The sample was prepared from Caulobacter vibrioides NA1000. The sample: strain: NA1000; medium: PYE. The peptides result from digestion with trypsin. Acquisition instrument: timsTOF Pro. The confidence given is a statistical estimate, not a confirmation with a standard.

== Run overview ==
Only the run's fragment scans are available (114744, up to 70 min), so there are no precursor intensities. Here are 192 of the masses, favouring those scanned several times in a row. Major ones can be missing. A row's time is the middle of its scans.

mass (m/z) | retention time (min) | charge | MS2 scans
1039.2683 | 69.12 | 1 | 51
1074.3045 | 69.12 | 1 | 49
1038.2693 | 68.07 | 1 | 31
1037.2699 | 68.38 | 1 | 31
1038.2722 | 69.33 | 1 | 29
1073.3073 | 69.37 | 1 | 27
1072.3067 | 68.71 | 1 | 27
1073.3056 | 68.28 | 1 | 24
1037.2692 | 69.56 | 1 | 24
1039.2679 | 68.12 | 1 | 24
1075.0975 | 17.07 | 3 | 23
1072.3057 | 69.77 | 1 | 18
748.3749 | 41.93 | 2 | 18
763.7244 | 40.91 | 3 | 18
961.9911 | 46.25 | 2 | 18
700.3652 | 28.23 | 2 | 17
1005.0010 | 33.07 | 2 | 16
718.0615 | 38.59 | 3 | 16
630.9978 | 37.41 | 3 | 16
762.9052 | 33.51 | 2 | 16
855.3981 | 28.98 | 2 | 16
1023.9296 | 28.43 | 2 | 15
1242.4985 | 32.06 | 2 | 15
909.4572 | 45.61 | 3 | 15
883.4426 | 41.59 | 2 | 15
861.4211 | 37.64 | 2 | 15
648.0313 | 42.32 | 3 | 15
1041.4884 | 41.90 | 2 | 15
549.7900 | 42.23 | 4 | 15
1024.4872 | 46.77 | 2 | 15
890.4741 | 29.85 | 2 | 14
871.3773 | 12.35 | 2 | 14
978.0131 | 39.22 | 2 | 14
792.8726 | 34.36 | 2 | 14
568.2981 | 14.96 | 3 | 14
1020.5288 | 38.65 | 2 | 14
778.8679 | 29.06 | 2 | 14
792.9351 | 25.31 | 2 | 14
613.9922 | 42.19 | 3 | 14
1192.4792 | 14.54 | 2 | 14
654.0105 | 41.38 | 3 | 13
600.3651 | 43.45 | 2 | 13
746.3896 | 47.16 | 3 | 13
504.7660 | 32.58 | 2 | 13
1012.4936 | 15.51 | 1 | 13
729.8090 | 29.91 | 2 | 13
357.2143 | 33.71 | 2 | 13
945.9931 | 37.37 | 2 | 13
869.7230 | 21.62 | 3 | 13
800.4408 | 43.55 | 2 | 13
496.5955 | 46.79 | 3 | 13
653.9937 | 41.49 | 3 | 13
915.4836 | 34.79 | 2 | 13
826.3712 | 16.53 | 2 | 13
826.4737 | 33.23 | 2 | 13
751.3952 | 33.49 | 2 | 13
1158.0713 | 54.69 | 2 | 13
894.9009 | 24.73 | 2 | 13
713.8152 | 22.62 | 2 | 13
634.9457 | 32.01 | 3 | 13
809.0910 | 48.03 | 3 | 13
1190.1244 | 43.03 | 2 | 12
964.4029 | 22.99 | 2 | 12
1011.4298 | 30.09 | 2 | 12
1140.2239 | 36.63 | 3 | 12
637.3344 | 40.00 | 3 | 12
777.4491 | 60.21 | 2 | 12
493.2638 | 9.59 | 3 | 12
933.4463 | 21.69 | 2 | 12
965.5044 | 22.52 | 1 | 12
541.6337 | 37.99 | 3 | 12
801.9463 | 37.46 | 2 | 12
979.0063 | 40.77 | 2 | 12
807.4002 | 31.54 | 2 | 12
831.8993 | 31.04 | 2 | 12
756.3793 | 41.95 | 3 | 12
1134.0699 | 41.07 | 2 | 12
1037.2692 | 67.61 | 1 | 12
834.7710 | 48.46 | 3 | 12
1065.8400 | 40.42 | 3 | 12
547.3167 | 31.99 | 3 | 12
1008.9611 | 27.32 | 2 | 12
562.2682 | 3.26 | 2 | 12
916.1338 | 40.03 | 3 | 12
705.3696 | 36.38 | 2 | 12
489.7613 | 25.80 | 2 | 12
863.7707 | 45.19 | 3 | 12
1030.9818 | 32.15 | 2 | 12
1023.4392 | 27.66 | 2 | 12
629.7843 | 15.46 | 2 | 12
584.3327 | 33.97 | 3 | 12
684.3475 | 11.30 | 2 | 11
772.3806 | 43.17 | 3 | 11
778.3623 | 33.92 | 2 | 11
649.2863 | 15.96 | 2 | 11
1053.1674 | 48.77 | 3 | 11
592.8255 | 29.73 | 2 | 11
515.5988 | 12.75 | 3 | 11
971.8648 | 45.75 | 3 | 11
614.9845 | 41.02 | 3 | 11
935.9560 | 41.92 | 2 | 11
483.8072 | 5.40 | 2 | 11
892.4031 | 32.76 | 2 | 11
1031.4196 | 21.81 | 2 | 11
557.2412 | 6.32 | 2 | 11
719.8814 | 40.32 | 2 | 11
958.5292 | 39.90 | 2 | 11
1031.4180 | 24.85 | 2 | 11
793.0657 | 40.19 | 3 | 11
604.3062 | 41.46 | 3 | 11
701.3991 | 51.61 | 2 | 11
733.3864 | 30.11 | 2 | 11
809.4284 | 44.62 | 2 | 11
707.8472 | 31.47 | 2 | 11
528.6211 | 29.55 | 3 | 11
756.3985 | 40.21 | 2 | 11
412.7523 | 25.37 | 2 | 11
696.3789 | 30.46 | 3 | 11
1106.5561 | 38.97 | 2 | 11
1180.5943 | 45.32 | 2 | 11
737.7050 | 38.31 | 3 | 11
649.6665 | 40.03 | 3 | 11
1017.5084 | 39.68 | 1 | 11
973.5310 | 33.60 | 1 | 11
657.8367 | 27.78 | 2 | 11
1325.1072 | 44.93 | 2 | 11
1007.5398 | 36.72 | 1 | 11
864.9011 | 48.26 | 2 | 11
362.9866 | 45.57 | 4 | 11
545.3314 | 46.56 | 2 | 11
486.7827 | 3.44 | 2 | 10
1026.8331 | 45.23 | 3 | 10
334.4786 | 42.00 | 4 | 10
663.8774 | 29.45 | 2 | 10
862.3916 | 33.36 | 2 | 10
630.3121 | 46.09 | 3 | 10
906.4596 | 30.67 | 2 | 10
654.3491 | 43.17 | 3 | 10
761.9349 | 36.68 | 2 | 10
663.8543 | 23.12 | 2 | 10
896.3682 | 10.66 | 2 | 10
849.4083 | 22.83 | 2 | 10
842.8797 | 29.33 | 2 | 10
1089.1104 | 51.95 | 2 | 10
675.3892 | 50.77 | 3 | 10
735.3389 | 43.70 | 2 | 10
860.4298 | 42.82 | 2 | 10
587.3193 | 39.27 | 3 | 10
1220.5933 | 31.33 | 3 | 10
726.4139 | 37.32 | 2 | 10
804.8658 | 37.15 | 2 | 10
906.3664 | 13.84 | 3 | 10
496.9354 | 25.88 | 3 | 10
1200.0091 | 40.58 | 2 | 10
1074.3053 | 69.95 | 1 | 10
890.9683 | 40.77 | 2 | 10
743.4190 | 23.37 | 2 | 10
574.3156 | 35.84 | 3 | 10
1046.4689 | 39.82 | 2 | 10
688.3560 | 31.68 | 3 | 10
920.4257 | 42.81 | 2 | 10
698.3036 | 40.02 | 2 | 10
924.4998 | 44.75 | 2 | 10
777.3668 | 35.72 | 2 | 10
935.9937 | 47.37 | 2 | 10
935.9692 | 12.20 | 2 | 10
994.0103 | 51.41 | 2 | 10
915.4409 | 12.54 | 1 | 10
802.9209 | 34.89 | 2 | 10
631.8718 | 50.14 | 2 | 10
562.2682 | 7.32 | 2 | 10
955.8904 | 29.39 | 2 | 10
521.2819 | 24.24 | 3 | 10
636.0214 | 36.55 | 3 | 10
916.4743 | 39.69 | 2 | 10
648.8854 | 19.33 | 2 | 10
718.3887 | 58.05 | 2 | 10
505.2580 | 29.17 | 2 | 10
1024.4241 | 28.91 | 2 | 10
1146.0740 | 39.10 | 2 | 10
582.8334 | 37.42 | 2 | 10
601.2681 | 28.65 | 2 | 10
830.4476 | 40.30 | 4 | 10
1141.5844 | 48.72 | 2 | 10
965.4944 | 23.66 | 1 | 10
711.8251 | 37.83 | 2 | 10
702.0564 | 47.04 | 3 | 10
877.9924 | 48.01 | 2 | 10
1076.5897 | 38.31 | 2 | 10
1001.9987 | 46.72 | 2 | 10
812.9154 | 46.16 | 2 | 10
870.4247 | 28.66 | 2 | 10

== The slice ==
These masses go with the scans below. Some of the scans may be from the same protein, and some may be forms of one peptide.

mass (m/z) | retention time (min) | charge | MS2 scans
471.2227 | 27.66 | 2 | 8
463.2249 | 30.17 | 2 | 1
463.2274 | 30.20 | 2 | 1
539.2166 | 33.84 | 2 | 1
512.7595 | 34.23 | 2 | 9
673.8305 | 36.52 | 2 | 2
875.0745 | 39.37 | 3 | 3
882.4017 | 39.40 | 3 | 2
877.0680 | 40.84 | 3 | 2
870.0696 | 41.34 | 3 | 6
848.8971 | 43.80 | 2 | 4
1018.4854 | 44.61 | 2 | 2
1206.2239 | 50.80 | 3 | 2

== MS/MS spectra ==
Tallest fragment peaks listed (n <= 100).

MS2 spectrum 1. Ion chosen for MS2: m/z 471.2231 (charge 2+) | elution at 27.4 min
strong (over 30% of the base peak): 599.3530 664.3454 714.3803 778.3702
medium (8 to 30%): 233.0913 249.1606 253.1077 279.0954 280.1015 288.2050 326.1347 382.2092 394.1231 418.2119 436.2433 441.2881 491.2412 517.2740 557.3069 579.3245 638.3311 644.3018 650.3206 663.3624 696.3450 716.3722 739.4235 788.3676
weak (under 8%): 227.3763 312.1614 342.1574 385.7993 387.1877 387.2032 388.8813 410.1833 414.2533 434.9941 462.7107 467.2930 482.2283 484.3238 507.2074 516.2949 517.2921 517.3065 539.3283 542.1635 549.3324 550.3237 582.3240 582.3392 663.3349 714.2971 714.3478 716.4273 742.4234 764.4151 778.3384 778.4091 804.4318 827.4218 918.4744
Likeliest peptide: YDDLM(+15.99)LR
Assignment confidence: highly likely
Peak assignments: 288.21 (y2), 663.36 (y5), 778.37 (y6), 279.10 (b2), 394.12 (b3), 507.21 (b4), 418.21 (y3-NH3), 484.32 (y4-CH4SO), 599.35 (y5-CH4SO), 714.38 (y6-CH4SO), 462.71 (precursor-NH3++)

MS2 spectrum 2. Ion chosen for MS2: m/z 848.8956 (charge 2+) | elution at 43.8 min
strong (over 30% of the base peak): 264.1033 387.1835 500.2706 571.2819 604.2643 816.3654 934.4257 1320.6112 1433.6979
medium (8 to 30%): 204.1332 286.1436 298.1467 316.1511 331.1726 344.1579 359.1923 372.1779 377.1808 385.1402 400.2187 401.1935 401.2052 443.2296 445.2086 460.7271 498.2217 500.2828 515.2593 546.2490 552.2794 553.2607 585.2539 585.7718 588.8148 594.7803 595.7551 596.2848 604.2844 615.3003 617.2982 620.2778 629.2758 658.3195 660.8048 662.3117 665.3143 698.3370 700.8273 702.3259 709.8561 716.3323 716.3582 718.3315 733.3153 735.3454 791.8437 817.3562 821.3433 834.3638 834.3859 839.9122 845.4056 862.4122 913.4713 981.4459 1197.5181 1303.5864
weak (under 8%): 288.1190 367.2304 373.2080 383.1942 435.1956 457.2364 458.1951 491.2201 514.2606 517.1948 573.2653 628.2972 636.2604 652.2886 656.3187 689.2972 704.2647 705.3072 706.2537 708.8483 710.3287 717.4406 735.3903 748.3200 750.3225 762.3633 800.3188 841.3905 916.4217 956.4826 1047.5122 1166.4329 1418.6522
Likeliest peptide: VTDAIDTFGGGTANLMN
Assignment confidence: almost certain
Peak assignments: 264.10 (y2), 377.18 (y3), 491.22 (y4), 834.39 (y9), 981.45 (y10), 1197.52 (y12), 316.15 (b3), 387.18 (b4), 500.27 (b5), 615.30 (b6), 716.36 (b7), 1320.61 (b14), 1433.70 (b15), 702.33 (y7-H2O), 816.37 (y9-H2O), 817.36 (y9-NH3), 698.34 (b7-H2O), 845.41 (b8-H2O), 1303.59 (b14-NH3), 359.19 (a4), 288.12 (TDA internal), 344.16 (GTAN internal), 400.22 (TANL internal), 401.21 (TDAI internal)

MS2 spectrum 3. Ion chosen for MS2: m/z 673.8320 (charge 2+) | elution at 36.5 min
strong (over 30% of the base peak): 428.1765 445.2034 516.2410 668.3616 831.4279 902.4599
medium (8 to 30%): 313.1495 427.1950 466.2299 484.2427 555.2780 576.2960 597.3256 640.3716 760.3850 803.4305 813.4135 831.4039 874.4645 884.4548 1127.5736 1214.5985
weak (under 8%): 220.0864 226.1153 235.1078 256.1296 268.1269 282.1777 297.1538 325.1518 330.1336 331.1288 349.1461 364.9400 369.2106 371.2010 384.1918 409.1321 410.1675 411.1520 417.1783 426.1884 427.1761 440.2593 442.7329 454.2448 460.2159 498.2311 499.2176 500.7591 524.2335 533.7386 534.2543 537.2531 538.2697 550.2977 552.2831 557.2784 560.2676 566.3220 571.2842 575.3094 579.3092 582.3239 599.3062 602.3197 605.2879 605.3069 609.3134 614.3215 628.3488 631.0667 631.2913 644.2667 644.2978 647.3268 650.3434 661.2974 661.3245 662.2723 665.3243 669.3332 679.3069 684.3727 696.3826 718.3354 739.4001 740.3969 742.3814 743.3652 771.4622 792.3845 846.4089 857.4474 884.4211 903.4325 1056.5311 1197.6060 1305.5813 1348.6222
Likeliest peptide: APSIGELYAPQSN
Assignment confidence: almost certain
Peak assignments: 445.20 (y4), 516.24 (y5), 679.31 (y6), 792.38 (y7), 256.13 (b3), 369.21 (b4), 555.28 (b6), 668.36 (b7), 831.43 (b8), 902.46 (b9), 1127.57 (b11), 1214.60 (b12), 331.13 (y3-NH3), 427.20 (y4-H2O), 428.18 (y4-NH3), 498.23 (y5-H2O), 499.22 (y5-NH3), 661.30 (y6-H2O), 662.27 (y6-NH3), 650.34 (b7-H2O), 813.41 (b8-H2O), 884.45 (b9-H2O), 803.43 (a8), 874.46 (a9), 665.32 (precursor-NH3++), 235.11 (YA internal), 297.15 (APQ internal), 313.15 (PQS internal), 460.22 (YAPQ internal), 484.24 (PSIGE internal), 597.33 (PSIGEL internal)

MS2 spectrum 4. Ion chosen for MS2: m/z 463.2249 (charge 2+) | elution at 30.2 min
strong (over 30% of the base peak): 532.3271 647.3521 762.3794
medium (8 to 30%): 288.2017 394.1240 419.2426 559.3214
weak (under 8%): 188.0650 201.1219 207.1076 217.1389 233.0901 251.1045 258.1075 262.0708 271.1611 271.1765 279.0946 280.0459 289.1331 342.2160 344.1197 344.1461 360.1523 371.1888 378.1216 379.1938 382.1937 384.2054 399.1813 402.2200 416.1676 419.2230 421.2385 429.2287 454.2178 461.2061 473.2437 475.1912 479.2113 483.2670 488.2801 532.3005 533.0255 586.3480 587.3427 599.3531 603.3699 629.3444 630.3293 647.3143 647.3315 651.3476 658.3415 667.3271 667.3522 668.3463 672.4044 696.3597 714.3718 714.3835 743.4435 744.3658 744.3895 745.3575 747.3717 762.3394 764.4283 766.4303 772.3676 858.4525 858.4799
Relative to scan 1, the neutral mass is about 16.00 Da lighter. The peaks in common include that scan's b2, b3 and y2. Moved by the same mass: scan 1's y5 to 647.35, y6 to 762.38.
Likeliest peptide: YDDLMLR
Assignment confidence: almost certain
Peak assignments: 288.20 (y2), 419.24 (y3), 532.33 (y4), 647.35 (y5), 762.38 (y6), 279.09 (b2), 394.12 (b3), 271.18 (y2-NH3), 402.22 (y3-NH3), 629.34 (y5-H2O), 630.33 (y5-NH3), 744.37 (y6-H2O), 745.36 (y6-NH3), 251.10 (a2), 454.22 (precursor-H2O++), 344.15 (DDL internal), 473.24 (DLML internal)

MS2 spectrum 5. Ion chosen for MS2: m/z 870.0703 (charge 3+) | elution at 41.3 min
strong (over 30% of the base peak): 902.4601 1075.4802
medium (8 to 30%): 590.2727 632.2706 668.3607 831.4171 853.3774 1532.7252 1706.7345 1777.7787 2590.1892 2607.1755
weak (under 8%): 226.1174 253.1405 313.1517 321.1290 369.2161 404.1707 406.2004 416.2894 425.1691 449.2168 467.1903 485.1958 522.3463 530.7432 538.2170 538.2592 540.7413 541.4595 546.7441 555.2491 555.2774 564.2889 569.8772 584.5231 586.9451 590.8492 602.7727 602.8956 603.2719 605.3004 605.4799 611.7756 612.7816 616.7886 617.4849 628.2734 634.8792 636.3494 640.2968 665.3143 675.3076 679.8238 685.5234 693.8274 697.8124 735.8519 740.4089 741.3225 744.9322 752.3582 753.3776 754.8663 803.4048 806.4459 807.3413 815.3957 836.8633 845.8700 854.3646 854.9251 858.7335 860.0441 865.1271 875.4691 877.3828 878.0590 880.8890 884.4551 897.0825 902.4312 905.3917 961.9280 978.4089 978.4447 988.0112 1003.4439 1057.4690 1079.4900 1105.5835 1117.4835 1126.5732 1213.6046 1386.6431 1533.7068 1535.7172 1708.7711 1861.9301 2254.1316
Relative to scan 3, the neutral mass is about 1261.54 Da heavier. The peaks in common include scan 3's b4, b6, b7, b8 and b9. Moved by the same mass: that scan's y4 to 1706.73 (y16 here), y5 to 1777.78 (y17 here).
Likeliest peptide: APSIGELYAPQSN(+0.98)GFPTATDPC(+57.02)SAR
Assignment confidence: highly likely
Peak assignments: 590.27 (y5), 877.38 (y8), 978.44 (y9), 1075.48 (y10), 611.78 (y11++), 640.30 (y12++), 697.81 (y13++), 741.32 (y14++), 1706.73 (y16), 1777.78 (y17), 369.22 (b4), 555.28 (b6), 668.36 (b7), 831.42 (b8), 902.46 (b9), 1386.64 (b14), 1533.71 (b15), 1057.47 (y10-H2O), 602.77 (y11-H2O++), 603.27 (y11-NH3++), 880.89 (y17-NH3++), 961.93 (y18-H2O++), 884.46 (b9-H2O), 226.12 (PQ internal), 313.15 (PQS internal), 485.20 (PQSN(+0.98)G internal), 632.27 (PQSN(+0.98)GF internal)

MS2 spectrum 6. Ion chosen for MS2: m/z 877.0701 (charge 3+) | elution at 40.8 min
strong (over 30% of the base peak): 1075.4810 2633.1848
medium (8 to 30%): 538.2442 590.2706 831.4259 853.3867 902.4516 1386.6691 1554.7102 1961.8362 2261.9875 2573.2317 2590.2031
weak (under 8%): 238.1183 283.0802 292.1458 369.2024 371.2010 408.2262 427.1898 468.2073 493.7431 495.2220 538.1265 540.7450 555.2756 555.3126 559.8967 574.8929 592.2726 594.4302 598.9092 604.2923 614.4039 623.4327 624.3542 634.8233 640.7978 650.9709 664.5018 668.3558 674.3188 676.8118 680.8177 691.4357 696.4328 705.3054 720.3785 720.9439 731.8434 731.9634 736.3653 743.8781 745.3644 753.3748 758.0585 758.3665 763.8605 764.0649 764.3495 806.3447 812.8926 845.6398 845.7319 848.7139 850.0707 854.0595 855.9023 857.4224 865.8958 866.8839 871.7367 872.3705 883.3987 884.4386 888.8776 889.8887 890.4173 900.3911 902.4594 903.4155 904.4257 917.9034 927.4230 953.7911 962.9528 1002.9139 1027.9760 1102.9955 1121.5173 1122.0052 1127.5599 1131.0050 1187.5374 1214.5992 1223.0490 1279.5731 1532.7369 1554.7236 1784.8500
Likeliest peptide: no confident match

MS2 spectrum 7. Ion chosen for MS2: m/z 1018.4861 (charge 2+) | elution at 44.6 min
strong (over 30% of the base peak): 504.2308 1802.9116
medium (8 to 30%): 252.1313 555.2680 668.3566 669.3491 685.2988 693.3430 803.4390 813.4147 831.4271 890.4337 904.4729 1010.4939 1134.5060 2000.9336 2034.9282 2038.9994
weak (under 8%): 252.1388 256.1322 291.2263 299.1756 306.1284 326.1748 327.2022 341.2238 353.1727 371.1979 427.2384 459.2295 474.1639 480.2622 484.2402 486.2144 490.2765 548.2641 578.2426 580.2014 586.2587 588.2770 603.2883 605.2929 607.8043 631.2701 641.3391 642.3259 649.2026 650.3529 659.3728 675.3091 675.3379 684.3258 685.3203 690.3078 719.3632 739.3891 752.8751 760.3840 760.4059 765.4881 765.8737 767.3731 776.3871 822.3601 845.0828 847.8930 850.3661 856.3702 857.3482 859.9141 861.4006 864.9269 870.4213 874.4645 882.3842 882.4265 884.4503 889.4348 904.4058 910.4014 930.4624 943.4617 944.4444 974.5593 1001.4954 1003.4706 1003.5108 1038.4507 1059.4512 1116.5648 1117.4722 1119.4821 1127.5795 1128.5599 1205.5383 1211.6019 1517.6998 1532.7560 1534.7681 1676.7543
Relative to scan 3, the neutral mass is about 689.31 Da heavier. The peaks in common include that scan's b3, b6, b7, b8 and b11. Shifted by that mass: that scan's y4 to 1134.51 (y11 here), y5 to 1205.54 (y12 here).
Likeliest peptide: APSIGELYAPQSNGFPTATD
Assignment confidence: highly likely
Peak assignments: 306.13 (y3), 504.23 (y5), 822.36 (y8), 1134.51 (y11), 1205.54 (y12), 256.13 (b3), 555.27 (b6), 668.36 (b7), 831.43 (b8), 1127.58 (b11), 1532.76 (b15), 486.21 (y5-H2O), 690.31 (y7-H2O), 1117.47 (y11-NH3), 650.35 (b7-H2O), 813.41 (b8-H2O), 884.45 (b9-H2O), 484.24 (PSIGE internal)

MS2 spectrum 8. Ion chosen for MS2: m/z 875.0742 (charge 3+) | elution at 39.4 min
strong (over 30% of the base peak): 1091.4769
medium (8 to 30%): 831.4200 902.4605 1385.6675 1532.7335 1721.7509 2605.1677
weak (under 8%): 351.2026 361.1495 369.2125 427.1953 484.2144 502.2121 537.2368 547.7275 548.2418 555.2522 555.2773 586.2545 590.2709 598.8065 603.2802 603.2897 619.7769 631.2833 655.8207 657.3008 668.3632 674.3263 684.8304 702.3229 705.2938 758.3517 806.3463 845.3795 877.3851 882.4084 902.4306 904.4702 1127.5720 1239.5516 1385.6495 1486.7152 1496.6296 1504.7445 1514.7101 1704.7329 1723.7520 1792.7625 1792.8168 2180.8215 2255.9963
Relative to scan 5, the neutral mass is about 15.01 Da heavier. The peaks in common include that scan's b4, b6, b7, b8, b9, y5 and y8. Moved by the same mass: that scan's y16 to 1721.75.
Likeliest peptide: APSIGELYAPQSNGFP(+15.99)TATDPC(+57.02)SAR
Assignment confidence: more likely than not
Peak assignments: 590.27 (y5), 705.29 (y6), 806.35 (y7), 877.39 (y8), 1091.48 (y10), 619.78 (y11++), 1496.63 (y14), 1721.75 (y16), 369.21 (b4), 555.28 (b6), 668.36 (b7), 831.42 (b8), 902.46 (b9), 1127.57 (b11), 1385.67 (b14), 1532.73 (b15), 537.24 (y10-H2O++), 1704.73 (y16-NH3), 351.20 (b4-H2O), 1504.74 (a15), 427.20 (PQSN internal), 484.21 (PQSNG internal), 502.21 (P(+15.99)TATD internal), 631.28 (PQSNGF internal)

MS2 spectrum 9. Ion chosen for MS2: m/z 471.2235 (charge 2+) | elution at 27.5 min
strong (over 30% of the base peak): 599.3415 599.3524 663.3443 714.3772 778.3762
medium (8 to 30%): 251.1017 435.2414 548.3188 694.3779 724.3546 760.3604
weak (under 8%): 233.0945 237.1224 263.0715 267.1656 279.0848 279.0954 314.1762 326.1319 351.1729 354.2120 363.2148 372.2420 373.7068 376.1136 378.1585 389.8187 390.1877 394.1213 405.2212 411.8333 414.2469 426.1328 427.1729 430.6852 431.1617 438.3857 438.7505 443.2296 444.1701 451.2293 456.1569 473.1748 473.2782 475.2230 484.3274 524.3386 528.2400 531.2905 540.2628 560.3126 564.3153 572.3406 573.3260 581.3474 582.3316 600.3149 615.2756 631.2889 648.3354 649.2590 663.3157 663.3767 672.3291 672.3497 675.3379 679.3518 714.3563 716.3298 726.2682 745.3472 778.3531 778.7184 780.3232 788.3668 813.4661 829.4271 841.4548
Same precursor as scan 1 and at about the same time. Shared peaks include that scan's b2, b3 and y6.
Likeliest peptide: YDDLM(+15.99)LR
Assignment confidence: almost certain
Peak assignments: 548.32 (y4), 663.34 (y5), 778.38 (y6), 279.10 (b2), 394.12 (b3), 531.29 (y4-NH3), 714.38 (y6-CH4SO), 760.36 (y6-H2O), 376.11 (b3-H2O), 251.10 (a2)

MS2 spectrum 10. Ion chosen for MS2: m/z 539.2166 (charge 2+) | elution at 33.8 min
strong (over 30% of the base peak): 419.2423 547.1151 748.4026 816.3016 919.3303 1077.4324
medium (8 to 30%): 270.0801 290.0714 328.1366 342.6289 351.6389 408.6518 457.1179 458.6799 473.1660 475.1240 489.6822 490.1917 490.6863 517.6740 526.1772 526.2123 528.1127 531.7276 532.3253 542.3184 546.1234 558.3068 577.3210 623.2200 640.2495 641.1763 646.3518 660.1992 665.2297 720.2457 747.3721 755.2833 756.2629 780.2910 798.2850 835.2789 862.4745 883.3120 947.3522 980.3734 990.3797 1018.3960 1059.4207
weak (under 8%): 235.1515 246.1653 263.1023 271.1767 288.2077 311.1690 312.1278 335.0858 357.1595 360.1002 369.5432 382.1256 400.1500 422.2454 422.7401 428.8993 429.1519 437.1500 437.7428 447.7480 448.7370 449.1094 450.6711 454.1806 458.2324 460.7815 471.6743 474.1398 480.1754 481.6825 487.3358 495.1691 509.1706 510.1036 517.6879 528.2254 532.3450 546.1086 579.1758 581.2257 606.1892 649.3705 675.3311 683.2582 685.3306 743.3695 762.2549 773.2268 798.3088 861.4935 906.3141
Likeliest peptide: VYDDLMLR and an iron(III) ion in place of three protons (+52.911 Da), position not fixed by the fragments
Assignment confidence: about even
Peak assignments: 288.21 (y2), 419.24 (y3), 532.33 (y4), 489.68 (y7++), 546.11 (b4), 271.18 (y2-NH3), 641.18 (b5-H2O), 1077.43 (precursor)

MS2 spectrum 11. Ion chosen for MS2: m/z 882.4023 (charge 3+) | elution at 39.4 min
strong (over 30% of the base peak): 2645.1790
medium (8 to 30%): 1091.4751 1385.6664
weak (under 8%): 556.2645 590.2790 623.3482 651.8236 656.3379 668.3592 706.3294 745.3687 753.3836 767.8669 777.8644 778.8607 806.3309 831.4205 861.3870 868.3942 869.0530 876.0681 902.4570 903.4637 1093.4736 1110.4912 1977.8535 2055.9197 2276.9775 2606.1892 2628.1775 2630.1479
Likeliest peptide: none found

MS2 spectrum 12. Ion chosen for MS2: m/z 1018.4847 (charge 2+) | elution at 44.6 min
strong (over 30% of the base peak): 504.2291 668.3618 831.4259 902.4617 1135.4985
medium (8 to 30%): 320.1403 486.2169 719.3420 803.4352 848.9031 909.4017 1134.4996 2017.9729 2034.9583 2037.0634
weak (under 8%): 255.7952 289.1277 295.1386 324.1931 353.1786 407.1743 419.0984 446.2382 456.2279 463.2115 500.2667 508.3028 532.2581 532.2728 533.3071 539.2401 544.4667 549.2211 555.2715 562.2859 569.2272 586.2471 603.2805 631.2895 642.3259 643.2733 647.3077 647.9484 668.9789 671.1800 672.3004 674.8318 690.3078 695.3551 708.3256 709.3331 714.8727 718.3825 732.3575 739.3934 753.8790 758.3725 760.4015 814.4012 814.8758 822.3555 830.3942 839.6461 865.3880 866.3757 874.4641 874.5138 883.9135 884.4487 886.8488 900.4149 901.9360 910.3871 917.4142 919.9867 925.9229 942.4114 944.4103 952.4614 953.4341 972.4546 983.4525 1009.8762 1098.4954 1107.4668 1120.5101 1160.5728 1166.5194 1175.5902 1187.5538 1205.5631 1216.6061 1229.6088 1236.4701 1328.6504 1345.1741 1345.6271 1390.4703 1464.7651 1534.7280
The same precursor as scan 7 and at about the same time. Shared peaks include that scan's b6, b7, b8, y5, y8, y11 and y12.
Likeliest peptide: APSIGELYAPQSNGFPTATD
Assignment confidence: highly likely
Peak assignments: 407.17 (y4), 504.23 (y5), 708.33 (y7), 822.36 (y8), 909.40 (y9), 1134.50 (y11), 1205.56 (y12), 555.27 (b6), 668.36 (b7), 831.43 (b8), 902.46 (b9), 1328.65 (b13), 486.22 (y5-H2O), 690.31 (y7-H2O), 1187.55 (y12-H2O), 884.45 (b9-H2O), 803.44 (a8), 874.46 (a9), 1135.50 (y11 isotope)

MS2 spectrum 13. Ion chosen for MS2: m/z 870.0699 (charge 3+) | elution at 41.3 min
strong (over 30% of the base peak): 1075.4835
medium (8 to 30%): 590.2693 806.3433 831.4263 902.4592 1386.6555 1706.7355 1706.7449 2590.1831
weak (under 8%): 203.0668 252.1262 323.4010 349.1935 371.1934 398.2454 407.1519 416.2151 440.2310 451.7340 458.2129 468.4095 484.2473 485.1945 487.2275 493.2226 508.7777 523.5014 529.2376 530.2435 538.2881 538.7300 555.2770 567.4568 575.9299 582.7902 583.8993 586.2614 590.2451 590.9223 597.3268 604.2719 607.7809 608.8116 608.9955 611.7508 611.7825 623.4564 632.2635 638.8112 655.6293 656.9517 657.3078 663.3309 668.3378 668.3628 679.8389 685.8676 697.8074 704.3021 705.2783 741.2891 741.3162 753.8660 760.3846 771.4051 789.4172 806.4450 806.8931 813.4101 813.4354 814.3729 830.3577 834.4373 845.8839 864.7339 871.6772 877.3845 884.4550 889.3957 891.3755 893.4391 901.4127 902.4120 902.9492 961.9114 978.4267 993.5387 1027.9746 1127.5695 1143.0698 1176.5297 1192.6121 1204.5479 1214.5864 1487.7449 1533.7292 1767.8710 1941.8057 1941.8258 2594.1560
The same precursor as scan 5 and at about the same time. Shared peaks include scan 5's y5, y8, y9, y10, y11++, y13++, y14++ and y16.
Likeliest peptide: APSIGELYAPQSN(+0.98)GFPTATDPC(+57.02)SAR
Assignment confidence: highly likely
Peak assignments: 493.22 (y4), 590.27 (y5), 806.34 (y7), 877.38 (y8), 978.43 (y9), 1075.48 (y10), 611.78 (y11++), 697.81 (y13++), 741.32 (y14++), 1706.74 (y16), 889.40 (y17++), 555.28 (b6), 668.36 (b7), 831.43 (b8), 902.46 (b9), 1127.57 (b11), 1214.59 (b12), 1386.66 (b14), 1533.73 (b15), 529.24 (y10-H2O++), 1204.55 (y11-H2O), 961.91 (y18-H2O++), 813.41 (b8-H2O), 884.46 (b9-H2O), 203.07 (SN(+0.98) internal), 371.19 (PTAT internal), 597.33 (PSIGEL internal), 632.26 (PQSN(+0.98)GF internal)

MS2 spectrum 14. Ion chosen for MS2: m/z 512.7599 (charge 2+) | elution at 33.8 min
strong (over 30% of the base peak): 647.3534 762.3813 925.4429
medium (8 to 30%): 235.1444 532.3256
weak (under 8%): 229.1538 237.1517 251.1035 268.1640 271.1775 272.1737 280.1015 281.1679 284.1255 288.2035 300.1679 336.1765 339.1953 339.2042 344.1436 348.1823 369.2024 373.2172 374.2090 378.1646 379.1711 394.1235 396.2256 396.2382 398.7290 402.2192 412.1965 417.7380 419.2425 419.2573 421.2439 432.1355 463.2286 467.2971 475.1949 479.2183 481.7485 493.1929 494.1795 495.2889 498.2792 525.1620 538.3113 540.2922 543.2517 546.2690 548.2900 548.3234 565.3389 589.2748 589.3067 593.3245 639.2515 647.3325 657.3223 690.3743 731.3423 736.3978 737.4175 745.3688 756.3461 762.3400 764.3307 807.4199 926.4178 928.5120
Compared with scan 4, the neutral mass is about 99.07 Da heavier. Recurring here: that scan's y2, y3, y4, y5 and y6. Shifted by that mass: that scan's b2 to 378.16 (b3 here), b3 to 493.19 (b4 here).
Likeliest peptide: VYDDLMLR
Assignment confidence: almost certain
Peak assignments: 288.20 (y2), 419.24 (y3), 532.33 (y4), 647.35 (y5), 762.38 (y6), 925.44 (y7), 463.23 (y7++), 378.16 (b3), 493.19 (b4), 271.18 (y2-NH3), 402.22 (y3-NH3), 235.14 (a2), 344.14 (DDL internal), 394.12 (YDD internal)

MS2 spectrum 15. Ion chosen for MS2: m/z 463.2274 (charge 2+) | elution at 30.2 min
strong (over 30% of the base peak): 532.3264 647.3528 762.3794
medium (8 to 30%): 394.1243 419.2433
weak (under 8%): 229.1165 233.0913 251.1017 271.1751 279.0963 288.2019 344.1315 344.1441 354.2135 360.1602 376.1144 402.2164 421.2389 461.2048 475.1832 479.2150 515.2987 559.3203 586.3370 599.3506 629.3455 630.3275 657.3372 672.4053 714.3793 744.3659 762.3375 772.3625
The same precursor as scan 4 and at about the same time. Shared peaks include scan 4's b2, b3, y2, y3, y4, y5 and y6.
Likeliest peptide: YDDLMLR
Assignment confidence: almost certain
Peak assignments: 288.20 (y2), 419.24 (y3), 532.33 (y4), 647.35 (y5), 762.38 (y6), 279.10 (b2), 394.12 (b3), 271.18 (y2-NH3), 402.22 (y3-NH3), 515.30 (y4-NH3), 629.35 (y5-H2O), 630.33 (y5-NH3), 744.37 (y6-H2O), 376.11 (b3-H2O), 251.10 (a2), 229.12 (DL internal), 344.14 (DDL internal), 360.16 (DLM internal), 475.18 (DDLM internal)

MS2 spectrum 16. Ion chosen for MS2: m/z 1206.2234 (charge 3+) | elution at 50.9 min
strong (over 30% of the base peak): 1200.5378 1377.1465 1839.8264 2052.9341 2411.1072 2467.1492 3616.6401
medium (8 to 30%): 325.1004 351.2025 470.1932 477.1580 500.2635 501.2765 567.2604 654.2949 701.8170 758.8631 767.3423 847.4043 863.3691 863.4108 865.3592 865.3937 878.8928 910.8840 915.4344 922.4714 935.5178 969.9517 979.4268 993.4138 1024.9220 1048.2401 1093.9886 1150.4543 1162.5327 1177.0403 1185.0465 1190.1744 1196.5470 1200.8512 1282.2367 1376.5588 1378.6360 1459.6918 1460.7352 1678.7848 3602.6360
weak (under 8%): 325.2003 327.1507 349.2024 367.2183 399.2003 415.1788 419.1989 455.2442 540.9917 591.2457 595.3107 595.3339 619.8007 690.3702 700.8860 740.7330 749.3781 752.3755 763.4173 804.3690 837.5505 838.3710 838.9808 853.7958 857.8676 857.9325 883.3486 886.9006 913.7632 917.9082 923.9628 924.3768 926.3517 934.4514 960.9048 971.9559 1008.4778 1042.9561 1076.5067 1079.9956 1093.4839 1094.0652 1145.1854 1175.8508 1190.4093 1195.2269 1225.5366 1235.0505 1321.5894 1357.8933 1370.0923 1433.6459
Likeliest peptide: VTDAIDTFGGGTANLMNVC(+57.02)YGPLVNGNPNSPYC(+57.02)K
Assignment confidence: highly likely
Peak assignments: 567.26 (y4), 654.29 (y5), 865.39 (y7), 979.43 (y8), 1459.69 (y13), 758.86 (y14++), 1839.83 (y16), 969.95 (y17++), 2052.93 (y18), 2411.11 (y21), 500.26 (b5), 863.41 (b8), 1678.78 (b17), 2467.15 (b24), 1200.54 (precursor-NH3+++), 3616.64 (precursor)

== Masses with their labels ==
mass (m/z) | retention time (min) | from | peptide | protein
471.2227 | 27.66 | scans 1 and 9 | YDDLM(+15.99)LR | TonB-dependent receptor (A0A0H3CBS1)
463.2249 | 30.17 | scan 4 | YDDLMLR | TonB-dependent receptor (A0A0H3CBS1)
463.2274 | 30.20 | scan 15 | YDDLMLR | TonB-dependent receptor (A0A0H3CBS1)
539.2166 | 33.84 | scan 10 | VYDDLMLR with an iron(III) ion in place of three protons (+52.911 Da); the site is not settled (only a guess) | TonB-dependent receptor (A0A0H3CBS1), if the peptide is right
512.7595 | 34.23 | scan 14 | VYDDLMLR | TonB-dependent receptor (A0A0H3CBS1)
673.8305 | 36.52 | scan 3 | APSIGELYAPQSN | TonB-dependent receptor (A0A0H3CBS1)
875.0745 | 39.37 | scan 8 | APSIGELYAPQSNGFP(+15.99)TATDPC(+57.02)SAR (uncertain) | TonB-dependent receptor (A0A0H3CBS1), if the peptide is right
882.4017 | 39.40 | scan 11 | unknown | -
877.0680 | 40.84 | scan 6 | unknown | -
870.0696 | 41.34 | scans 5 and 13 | APSIGELYAPQSN(+0.98)GFPTATDPC(+57.02)SAR | TonB-dependent receptor (A0A0H3CBS1)
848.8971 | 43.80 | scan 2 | VTDAIDTFGGGTANLMN | TonB-dependent receptor (A0A0H3CBS1)
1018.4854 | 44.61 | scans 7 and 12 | APSIGELYAPQSNGFPTATD | TonB-dependent receptor (A0A0H3CBS1)
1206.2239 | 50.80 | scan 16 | VTDAIDTFGGGTANLMNVC(+57.02)YGPLVNGNPNSPYC(+57.02)K | TonB-dependent receptor (A0A0H3CBS1)

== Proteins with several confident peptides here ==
- Scans 1, 2, 3, 4, 5, 7, 9, 12, 13, 14, 15 and 16: 7 peptides of TonB-dependent receptor (CCNA_02910, A0A0H3CBS1). These scans cover residues 636-643, 652-676 and 749-782 of its 979 residues. Scans 8 and 10 may belong here too.